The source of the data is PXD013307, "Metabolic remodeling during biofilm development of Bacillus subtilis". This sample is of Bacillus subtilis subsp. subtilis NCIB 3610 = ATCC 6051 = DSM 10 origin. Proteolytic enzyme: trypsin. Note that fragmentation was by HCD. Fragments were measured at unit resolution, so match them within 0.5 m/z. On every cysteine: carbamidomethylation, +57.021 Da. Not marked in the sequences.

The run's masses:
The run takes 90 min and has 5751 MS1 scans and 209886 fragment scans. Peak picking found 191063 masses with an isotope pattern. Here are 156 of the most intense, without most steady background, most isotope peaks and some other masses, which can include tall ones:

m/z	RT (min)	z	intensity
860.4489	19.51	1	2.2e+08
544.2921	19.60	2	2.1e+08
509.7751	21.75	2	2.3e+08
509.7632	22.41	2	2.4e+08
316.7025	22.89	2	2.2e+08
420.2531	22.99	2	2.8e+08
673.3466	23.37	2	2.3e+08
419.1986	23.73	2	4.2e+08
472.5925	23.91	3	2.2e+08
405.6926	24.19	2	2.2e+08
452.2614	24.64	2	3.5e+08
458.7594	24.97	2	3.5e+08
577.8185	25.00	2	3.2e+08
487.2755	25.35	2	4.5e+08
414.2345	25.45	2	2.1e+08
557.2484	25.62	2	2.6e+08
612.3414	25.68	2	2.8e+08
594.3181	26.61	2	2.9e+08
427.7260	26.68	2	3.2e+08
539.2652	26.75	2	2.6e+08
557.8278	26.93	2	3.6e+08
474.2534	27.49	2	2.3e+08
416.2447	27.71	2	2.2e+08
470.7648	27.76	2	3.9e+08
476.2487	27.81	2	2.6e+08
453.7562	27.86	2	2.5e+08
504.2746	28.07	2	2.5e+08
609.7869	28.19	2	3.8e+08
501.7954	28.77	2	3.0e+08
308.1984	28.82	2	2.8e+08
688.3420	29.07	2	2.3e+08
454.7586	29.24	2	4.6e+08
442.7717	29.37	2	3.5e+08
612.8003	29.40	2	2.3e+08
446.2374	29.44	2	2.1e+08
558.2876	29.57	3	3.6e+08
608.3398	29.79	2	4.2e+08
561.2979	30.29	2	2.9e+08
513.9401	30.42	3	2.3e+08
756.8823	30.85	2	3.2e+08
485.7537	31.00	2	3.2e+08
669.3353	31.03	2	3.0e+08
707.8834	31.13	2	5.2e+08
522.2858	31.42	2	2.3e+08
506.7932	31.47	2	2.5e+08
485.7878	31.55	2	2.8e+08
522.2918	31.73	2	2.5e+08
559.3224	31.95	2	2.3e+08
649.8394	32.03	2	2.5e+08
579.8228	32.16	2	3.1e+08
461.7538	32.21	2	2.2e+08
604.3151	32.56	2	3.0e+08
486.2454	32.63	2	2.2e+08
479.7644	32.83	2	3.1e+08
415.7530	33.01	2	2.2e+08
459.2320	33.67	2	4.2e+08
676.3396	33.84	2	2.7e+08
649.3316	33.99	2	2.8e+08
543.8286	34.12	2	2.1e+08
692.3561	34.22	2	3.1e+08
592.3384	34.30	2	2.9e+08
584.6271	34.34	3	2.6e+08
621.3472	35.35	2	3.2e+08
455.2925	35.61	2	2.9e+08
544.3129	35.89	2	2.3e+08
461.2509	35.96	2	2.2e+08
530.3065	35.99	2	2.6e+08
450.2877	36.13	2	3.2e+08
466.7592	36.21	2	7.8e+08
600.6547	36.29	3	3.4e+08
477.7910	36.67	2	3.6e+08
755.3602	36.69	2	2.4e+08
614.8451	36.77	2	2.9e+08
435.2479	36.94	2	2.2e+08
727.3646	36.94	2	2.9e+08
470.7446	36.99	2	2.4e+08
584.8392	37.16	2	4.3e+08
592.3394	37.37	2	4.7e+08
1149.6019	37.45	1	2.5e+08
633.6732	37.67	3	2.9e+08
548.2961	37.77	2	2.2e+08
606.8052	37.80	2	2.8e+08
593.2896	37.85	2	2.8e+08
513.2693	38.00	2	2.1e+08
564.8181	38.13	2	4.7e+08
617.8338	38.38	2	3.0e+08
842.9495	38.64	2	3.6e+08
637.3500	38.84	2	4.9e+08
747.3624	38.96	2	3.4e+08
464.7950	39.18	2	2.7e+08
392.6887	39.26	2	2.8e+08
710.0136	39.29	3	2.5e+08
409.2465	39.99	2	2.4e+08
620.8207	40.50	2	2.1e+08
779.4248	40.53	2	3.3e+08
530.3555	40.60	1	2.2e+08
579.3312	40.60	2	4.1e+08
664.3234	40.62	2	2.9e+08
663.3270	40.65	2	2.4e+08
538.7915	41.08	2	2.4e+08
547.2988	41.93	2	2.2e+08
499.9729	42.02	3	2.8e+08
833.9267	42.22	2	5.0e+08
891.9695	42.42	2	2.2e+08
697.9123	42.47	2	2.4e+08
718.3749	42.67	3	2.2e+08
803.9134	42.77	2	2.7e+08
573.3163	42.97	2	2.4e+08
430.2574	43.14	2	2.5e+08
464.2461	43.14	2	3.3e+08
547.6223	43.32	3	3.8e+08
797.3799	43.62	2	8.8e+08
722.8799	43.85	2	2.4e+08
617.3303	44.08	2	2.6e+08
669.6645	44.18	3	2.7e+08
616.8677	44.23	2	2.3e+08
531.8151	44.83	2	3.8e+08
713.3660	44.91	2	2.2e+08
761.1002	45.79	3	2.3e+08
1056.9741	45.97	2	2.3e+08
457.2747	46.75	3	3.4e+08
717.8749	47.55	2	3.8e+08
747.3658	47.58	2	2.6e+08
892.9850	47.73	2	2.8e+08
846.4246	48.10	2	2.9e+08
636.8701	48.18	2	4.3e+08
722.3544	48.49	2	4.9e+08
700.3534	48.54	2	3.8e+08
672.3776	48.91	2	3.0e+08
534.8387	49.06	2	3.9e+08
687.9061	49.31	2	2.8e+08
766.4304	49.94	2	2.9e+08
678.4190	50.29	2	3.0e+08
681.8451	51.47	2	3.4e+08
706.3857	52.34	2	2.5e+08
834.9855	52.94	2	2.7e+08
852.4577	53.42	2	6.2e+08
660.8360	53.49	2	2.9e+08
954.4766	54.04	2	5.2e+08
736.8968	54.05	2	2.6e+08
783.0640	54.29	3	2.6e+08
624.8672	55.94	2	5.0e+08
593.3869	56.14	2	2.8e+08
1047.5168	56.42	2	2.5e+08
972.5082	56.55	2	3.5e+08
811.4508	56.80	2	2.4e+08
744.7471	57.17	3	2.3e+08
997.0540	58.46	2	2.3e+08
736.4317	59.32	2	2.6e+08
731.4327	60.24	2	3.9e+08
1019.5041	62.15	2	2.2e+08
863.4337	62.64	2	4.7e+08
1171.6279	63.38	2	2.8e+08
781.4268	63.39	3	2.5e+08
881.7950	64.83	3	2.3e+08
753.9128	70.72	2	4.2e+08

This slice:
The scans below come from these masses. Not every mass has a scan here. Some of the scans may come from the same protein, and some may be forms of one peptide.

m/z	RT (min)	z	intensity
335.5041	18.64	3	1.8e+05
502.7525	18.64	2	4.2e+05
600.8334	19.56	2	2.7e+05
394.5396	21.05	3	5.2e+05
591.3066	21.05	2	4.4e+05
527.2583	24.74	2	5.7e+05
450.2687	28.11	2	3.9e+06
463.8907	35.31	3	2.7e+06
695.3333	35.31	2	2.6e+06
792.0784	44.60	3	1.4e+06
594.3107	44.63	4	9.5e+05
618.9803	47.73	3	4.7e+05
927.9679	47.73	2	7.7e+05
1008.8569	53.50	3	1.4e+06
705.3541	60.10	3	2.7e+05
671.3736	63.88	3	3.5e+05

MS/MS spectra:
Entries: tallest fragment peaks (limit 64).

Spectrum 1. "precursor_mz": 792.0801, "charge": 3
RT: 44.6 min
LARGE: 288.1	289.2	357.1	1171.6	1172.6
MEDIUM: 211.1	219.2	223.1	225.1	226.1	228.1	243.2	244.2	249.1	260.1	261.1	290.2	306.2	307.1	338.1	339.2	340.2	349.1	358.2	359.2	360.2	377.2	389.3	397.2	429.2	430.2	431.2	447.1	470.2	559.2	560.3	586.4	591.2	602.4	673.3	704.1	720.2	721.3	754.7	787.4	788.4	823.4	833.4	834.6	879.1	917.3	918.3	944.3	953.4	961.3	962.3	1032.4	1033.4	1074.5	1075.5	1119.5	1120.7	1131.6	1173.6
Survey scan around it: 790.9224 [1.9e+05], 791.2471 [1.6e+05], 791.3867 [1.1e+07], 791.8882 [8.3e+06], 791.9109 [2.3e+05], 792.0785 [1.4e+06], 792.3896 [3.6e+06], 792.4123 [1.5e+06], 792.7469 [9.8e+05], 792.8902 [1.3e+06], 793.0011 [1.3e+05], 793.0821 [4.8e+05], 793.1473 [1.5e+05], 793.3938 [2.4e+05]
Peaks accounted for: 389.3: y3 +ITR, 591.2: y5 +SD, 720.2: y6 +E, 833.4: y7 +I, 961.3: y8 +Q, 1074.5: y9 +L, 1171.6: y10 +P, 586.4: y10 2+, 823.4: y14 2+, 953.4: y16 2+ +MQ, 228.1: b2 +IN, 357.1: b3 +E, 470.2: b4 +L, 602.4: b10 2+, 211.1: b2-NH3, 339.2: b3-H2O, 754.7: y19 3+ or y13 2+, 358.2: b3 iso1, 721.3: y6 iso1, 834.6: y7 iso1, 962.3: y8 iso1, 1075.5: y9 iso1
Best match: INELMQHISHPLQIESDITR 99%
Source protein: ComE operon protein 4 (comER, P39696)

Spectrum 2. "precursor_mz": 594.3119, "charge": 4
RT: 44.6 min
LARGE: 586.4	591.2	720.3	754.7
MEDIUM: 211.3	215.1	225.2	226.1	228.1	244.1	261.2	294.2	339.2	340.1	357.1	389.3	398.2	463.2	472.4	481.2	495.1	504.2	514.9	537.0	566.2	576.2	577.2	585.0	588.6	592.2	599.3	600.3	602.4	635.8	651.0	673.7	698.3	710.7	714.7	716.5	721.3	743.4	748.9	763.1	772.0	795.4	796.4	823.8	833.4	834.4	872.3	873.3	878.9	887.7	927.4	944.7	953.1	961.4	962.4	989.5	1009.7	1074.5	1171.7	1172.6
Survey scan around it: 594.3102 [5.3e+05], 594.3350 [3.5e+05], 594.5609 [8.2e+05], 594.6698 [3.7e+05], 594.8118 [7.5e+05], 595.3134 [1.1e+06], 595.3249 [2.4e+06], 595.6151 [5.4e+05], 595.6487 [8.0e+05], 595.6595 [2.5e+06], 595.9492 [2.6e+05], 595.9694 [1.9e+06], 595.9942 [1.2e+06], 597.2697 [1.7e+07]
The same neutral mass as scan 1, at another charge and at about the same time. Recurring here: scan 1's y6, y7, y8, y9, y10, y10 2+, y14 2+ and y16 2+.
Peaks accounted for: 389.3: y3 +ITR, 504.2: y4 +D, 591.2: y5 +S, 720.3: y6 +E, 833.4: y7 +I, 961.4: y8 +Q, 1074.5: y9 +L, 1171.7: y10 +P, 586.4: y10 2+, 823.8: y14 2+, 887.7: y15 2+ +Q, 953.1: y16 2+ +M, 1009.7: y17 2+ +L, 716.5: y18 3+ +E, 228.1: b2 +IN, 357.1: b3 +E, 602.4: b10 2+, 651.0: b11 2+ +P, 514.9: b13 3+ +LQ, 481.2: y8 2+ or b8-H2O 2+, 698.3: y12 2+ or b12-H2O 2+, 754.7: y19 3+ or y13 2+, 592.2: y5 iso1, 721.3: y6 iso1, 834.4: y7 iso1, 1172.6: y10 iso1
Best match: INELMQHISHPLQIESDITR 99%
Source protein: ComE operon protein 4 (comER, P39696)

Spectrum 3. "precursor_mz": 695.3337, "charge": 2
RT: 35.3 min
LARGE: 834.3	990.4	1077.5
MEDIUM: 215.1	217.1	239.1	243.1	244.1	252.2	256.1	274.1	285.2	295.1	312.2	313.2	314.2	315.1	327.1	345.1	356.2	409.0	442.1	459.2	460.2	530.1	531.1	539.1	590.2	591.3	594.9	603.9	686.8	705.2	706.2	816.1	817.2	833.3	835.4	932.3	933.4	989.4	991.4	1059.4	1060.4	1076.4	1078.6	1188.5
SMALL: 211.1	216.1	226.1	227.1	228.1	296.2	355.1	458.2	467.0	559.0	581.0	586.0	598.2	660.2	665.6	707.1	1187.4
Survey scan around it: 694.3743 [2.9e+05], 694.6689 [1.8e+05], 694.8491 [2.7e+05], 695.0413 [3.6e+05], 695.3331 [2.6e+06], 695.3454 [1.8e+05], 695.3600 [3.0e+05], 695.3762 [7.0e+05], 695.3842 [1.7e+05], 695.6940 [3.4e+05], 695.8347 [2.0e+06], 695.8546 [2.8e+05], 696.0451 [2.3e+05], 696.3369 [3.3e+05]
Peaks accounted for: 312.2: y2 +HR, 459.2: y3 +F, 590.2: y4 +M, 705.2: y5 +D, 833.3: y6 +Q, 932.3: y7 +V, 989.4: y8 +G, 1076.4: y9 +S, 314.2: b3 +ALE, 458.2: b5 +SG, 295.1: y2-NH3, 442.1: y3-NH3, 1059.4: y9-NH3, 1187.4: y10-H2O, 1060.4: b10-H2O, 539.1: y9 2+ or b6-H2O
Best match: ALESGVQDMFHR 99%
Source protein: ComE operon protein 4 (comER, P39696)

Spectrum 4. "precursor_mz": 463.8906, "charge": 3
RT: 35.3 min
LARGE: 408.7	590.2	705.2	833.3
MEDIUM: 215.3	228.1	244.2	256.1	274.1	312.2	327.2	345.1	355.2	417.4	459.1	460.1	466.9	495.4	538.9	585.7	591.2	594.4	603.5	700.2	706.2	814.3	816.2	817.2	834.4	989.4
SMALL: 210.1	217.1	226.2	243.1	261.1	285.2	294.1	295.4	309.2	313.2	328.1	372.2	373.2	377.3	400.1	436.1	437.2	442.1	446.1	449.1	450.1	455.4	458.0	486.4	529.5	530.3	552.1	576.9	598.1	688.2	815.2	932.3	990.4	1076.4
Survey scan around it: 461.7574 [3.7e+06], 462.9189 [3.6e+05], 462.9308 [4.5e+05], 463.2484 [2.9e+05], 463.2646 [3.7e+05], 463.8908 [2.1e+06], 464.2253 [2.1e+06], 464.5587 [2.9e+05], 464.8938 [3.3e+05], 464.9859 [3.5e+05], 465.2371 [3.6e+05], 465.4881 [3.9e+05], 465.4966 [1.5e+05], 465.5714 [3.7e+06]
The same neutral mass as scan 3, at another charge and at about the same time. The peaks in common include that scan's y2, y3, y4, y5, y6, y7, y8 and y9.
Peaks accounted for: 312.2: y2 +HR, 459.1: y3 +F, 590.2: y4 +M, 705.2: y5 +D, 833.3: y6 +Q, 417.4: y6 2+, 932.3: y7 +V, 466.9: y7 2+, 989.4: y8 +G, 495.4: y8 2+, 1076.4: y9 +S, 538.9: y9 2+, 603.5: y10 2+ +E, 294.1: y2-H2O, 442.1: y3-NH3, 688.2: y5-NH3, 460.1: y3 iso1, 591.2: y4 iso1, 706.2: y5 iso1, 834.4: y6 iso1, 990.4: y8 iso1
Best match: ALESGVQDMFHR 99%
Source protein: ComE operon protein 4 (comER, P39696)

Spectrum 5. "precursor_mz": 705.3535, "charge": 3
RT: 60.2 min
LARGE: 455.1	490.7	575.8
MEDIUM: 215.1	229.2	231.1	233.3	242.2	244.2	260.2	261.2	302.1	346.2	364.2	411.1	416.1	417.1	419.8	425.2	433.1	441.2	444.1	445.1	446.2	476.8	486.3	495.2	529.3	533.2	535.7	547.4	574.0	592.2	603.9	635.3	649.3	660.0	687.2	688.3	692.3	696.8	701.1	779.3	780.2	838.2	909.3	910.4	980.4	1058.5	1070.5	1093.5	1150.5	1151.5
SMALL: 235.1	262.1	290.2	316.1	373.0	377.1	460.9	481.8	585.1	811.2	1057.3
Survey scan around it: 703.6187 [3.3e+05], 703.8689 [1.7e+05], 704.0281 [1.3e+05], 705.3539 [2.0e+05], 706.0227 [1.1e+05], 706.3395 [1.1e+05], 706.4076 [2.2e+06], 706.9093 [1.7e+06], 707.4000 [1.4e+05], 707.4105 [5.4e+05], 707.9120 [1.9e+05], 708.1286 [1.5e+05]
Peaks accounted for: 416.1: y3 +IQR, 692.3: y5 +YL, 779.3: y6 +S, 373.0: b4, 486.3: b5 +I, 529.3: y4 or b11 2+, 1057.3: b11 or y8
Best match: VASDIVSCGPAFMSYLIQR 90%
Source protein: ComE operon protein 4 (comER, P39696)

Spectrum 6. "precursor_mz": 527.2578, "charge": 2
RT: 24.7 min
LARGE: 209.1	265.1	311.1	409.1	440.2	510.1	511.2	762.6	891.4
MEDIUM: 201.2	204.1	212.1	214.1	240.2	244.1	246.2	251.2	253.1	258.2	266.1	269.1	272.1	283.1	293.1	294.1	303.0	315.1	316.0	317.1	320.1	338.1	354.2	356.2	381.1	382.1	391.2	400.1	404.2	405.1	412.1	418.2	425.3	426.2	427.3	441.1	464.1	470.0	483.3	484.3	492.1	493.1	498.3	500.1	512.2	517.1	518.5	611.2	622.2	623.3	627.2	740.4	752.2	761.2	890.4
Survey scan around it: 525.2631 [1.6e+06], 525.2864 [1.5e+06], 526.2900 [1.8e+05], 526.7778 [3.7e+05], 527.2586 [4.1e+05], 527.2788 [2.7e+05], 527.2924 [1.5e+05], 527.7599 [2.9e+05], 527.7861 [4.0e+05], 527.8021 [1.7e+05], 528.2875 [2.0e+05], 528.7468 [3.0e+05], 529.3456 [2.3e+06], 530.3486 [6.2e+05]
Peaks accounted for: 246.2: y2 +VK, 317.1: y3 +A, 404.2: y4 +S, 517.1: y5 +I, 761.2: y7 +ED, 890.4: y8 +E, 293.1: b2 +YE, 265.1: a2, 518.5: precursor-H2O 2+, 405.1: y4 iso1
Best match: YEEDISAVK 90%
Source protein: ComE operon protein 4 (comER, P39696)

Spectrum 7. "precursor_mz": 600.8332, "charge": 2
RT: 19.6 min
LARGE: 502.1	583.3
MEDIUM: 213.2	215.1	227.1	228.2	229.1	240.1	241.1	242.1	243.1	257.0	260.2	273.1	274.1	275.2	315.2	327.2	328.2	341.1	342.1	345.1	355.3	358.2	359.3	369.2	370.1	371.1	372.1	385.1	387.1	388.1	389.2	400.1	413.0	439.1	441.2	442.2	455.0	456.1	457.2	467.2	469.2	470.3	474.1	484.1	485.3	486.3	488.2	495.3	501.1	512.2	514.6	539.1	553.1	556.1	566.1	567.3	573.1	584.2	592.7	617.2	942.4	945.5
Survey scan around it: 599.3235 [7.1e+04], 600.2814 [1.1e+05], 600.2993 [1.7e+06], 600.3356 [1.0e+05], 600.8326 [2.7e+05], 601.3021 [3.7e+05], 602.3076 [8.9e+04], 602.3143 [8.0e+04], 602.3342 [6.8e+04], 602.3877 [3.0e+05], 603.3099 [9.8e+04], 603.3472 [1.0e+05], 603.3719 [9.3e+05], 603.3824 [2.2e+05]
Peaks accounted for: 275.2: y2 +QK, 502.1: y4 +IN, 617.2: y5 +D, 243.1: b2 +KN, 372.1: b3 +E, 485.3: b4 +I, 257.0: y2-H2O, 355.3: b3-NH3, 467.2: b4-H2O, 215.1: a2, 592.7: precursor-NH3 2+, 486.3: b4 iso1
Best match: KNEIVDINQK 65% / other 35%
Source protein: DNA double-strand break repair Rad50 ATPase (B4122_4547, A0AAP1E2R4), if the peptide is right

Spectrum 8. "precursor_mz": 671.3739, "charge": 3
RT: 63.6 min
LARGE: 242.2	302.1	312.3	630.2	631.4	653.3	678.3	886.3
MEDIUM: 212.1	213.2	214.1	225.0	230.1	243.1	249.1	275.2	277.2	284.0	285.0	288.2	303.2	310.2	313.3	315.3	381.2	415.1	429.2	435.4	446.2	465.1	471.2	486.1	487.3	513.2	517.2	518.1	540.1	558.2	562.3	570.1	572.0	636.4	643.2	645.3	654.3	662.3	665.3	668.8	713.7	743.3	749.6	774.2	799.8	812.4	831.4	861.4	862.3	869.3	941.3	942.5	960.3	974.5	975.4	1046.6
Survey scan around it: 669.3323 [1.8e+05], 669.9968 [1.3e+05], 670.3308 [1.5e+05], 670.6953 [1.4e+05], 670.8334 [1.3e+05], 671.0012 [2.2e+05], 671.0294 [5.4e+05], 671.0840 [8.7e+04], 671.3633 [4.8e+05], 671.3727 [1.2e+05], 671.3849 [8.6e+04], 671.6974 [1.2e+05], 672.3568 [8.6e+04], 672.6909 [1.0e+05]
Peaks accounted for: 288.2: y2 +IR, 446.2: y4 +AS, 517.2: y5 +A, 630.2: y6 +I, 743.3: y7 +I, 487.3: y9 2+ +TQ, 812.4: y15 2+, 942.5: y17 2+ +IF, 242.2: b2 +QI, 429.2: y4-NH3, 225.0: b2-NH3, 486.1: b4-H2O, 214.1: a2, 665.3: precursor-H2O 3+
Best match: QIFDIHGLDTQIIAASIR selected as M+1 35% / QTNNEKILDIVNQLIEK 15% / other 50%
The evidence is split between these peptides.
Source protein: Transaldolase (tal, P19669), if the peptide is right

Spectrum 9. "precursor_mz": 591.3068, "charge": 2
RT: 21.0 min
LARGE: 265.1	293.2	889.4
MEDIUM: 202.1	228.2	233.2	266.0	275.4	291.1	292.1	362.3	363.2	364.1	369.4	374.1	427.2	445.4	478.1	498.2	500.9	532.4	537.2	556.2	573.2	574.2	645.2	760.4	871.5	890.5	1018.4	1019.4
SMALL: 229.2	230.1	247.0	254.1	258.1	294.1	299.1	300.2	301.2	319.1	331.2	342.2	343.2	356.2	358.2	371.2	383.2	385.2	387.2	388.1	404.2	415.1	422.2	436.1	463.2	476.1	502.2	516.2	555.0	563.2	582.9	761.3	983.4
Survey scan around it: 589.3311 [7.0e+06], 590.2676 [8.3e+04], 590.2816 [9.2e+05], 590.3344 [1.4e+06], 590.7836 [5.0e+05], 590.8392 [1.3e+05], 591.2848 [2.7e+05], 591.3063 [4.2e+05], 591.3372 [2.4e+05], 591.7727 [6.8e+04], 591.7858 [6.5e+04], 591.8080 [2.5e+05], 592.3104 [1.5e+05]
Against scan 6, this peptide measures about 128.10 Da heavier. Shared peaks include that scan's b2. Moved by the same mass: that scan's y2 to 374.1 (y3 here), y3 to 445.4 (y4 here), y4 to 532.4 (y5 here), y5 to 645.2 (y6 here), y7 to 889.4 (y8 here).
Peaks accounted for: 275.4: y2 +KK, 374.1: y3 +V, 445.4: y4 +A, 532.4: y5 +S, 645.2: y6 +I, 760.4: y7 +D, 889.4: y8 +E, 293.2: b2 +YE, 422.2: b3 +E, 537.2: b4 +D, 356.2: y3-H2O, 871.5: y8-H2O, 404.2: b3-H2O, 265.1: a2, 1018.4: y9 or b9-NH3, 761.3: y7 iso1, 890.5: y8 iso1
Best match: YEEDISAVKK 99%
Source protein: ComE operon protein 4 (comER, P39696)

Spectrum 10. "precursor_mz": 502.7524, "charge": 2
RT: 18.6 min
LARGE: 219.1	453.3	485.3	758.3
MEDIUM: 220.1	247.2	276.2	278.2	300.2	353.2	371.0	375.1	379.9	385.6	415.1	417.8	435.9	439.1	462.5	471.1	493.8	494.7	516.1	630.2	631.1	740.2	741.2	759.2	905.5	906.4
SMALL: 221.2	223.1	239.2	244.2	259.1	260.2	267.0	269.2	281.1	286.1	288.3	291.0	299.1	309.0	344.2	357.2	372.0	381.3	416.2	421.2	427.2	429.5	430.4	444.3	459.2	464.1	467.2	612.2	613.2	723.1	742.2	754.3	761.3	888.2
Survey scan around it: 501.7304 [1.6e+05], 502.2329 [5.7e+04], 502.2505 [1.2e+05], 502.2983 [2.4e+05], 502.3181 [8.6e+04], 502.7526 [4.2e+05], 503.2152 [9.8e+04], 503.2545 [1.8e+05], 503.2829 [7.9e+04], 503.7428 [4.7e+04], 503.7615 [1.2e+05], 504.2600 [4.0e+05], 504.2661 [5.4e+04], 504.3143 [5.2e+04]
Peaks accounted for: 278.2: y2 +MK, 415.1: y3 +H, 516.1: y4 +T, 630.2: y5 +N, 758.3: y6 +Q, 379.9: y6 2+, 905.5: y7 +F, 453.3: y7 2+, 247.2: b2 +VF, 375.1: b3 +Q, 612.2: y5-H2O, 740.2: y6-H2O, 888.2: y7-NH3, 357.2: b3-H2O, 471.1: b4-H2O, 219.1: a2, 493.8: precursor-H2O 2+, 416.2: y3 iso1, 631.1: y5 iso1, 759.2: y6 iso1, 906.4: y7 iso1
Best match: VFQNTHMK 99%
Source protein: ComE operon protein 4 (comER, P39696)

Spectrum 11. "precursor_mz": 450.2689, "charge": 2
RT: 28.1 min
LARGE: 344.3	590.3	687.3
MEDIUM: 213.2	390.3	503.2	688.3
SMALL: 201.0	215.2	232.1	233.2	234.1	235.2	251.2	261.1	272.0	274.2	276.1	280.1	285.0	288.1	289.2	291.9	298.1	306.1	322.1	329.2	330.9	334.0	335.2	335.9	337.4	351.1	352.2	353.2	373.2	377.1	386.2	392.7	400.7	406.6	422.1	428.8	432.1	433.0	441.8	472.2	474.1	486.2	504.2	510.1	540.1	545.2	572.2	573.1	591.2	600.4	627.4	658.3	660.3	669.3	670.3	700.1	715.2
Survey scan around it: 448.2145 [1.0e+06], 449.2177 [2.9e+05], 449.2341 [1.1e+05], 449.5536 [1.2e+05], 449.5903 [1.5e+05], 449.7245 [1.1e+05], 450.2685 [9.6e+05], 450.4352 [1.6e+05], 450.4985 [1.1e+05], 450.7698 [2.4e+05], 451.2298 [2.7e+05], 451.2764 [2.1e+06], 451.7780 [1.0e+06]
Peaks accounted for: 289.2: y2 +NR, 390.3: y3 +T, 503.2: y4 +I, 590.3: y5 +S, 687.3: y6 +P, 344.3: y6 2+, 213.2: b2 +VI, 373.2: y3-NH3, 486.2: y4-NH3, 669.3: y6-H2O, 670.3: y6-NH3, 504.2: y4 iso1, 591.2: y5 iso1, 688.3: y6 iso1
Best match: VIPSITNR 99%
Source protein: ComE operon protein 4 (comER, P39696)

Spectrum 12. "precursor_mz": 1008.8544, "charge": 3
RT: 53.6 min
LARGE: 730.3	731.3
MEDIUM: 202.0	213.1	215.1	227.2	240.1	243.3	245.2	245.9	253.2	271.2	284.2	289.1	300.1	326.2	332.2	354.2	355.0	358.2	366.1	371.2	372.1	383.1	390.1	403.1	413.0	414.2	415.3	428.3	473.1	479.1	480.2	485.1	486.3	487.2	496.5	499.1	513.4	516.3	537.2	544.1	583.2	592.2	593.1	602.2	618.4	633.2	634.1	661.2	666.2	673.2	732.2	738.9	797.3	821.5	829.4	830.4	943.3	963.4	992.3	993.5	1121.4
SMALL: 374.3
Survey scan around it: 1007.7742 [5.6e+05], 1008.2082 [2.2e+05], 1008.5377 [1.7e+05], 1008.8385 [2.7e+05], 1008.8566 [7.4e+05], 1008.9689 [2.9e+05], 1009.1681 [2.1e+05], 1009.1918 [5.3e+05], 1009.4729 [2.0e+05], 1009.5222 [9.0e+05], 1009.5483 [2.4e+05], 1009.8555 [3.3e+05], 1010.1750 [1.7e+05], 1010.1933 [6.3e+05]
Peaks accounted for: 473.1: y4, 633.2: y5 +C, 730.3: y6 +P, 829.4: y7 +V, 992.3: y8 +Y, 366.1: b3 +DHI, 479.1: b4 +L, 240.1: b4 2+, 592.2: b5 +I, 661.2: b6-H2O, 731.3: y6 iso1, 830.4: y7 iso1, 993.5: y8 iso1
Best match: DHILISITSPVQTEQLEQYVPCQVAR 90%
Source protein: ComE operon protein 4 (comER, P39696)

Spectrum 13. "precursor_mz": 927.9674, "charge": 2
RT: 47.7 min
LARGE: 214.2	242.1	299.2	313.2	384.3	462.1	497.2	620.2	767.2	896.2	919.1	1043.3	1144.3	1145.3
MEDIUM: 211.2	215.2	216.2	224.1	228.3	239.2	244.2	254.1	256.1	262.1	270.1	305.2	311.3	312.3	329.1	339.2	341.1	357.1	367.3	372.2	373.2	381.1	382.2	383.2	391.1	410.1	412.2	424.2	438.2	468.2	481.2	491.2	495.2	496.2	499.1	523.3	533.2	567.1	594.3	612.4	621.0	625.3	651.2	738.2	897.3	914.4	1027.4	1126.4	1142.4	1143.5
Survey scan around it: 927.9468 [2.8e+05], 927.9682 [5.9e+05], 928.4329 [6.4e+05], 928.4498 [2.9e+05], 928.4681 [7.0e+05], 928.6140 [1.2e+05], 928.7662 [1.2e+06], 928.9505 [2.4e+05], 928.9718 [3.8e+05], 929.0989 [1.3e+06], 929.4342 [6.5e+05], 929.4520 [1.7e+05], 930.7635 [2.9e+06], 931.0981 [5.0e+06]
Peaks accounted for: 305.2: y3 +SAK, 491.2: y5 +GE, 651.2: y6 +C, 738.2: y7 +S, 896.2: y9 +GT, 1043.3: y10 +F, 1144.3: y11 +T, 256.1: b3 +ALA, 313.2: b4 +G, 412.2: b5 +V, 499.1: b6 +S, 612.4: b7 +L, 1126.4: y11-H2O, 481.2: b6-H2O, 594.3: b7-H2O, 228.3: a3, 919.1: precursor-H2O 2+, 897.3: y9 iso1, 1145.3: y11 iso1
Best match: ALAGVSLVTFGTSCGESAK 99%
Source protein: ComE operon protein 4 (comER, P39696)

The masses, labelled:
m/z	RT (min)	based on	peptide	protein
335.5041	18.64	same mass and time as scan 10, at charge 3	VFQNTHMK	comER
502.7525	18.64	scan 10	VFQNTHMK	comER
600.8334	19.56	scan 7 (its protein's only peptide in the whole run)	KNEIVDINQK (uncertain)	DNA double-strand break repair Rad50 ATPase (A0AAP1E2R4), if the peptide is right (rests on one peptide)
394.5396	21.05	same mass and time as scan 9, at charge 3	YEEDISAVKK	comER
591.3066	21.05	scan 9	YEEDISAVKK	comER
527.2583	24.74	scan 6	YEEDISAVK	comER
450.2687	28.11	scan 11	VIPSITNR	comER
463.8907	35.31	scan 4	ALESGVQDMFHR	comER
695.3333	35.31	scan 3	ALESGVQDMFHR	comER
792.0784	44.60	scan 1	INELMQHISHPLQIESDITR	comER
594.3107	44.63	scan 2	INELMQHISHPLQIESDITR	comER
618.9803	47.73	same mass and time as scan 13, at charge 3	ALAGVSLVTFGTSCGESAK	comER
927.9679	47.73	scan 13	ALAGVSLVTFGTSCGESAK	comER
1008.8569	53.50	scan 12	DHILISITSPVQTEQLEQYVPCQVAR	comER
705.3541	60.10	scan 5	VASDIVSCGPAFMSYLIQR	comER
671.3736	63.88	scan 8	QIFDIHGLDTQIIAASIR selected as M+1 (only a guess)	tal, if the peptide is right

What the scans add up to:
- Scans 1, 2, 3, 4, 5, 6, 9, 10, 11, 12 and 13: 9 peptides of ComE operon protein 4 (comER, P39696). These scans cover residues 89-141, 144-182 and 240-269 of its 273 residues.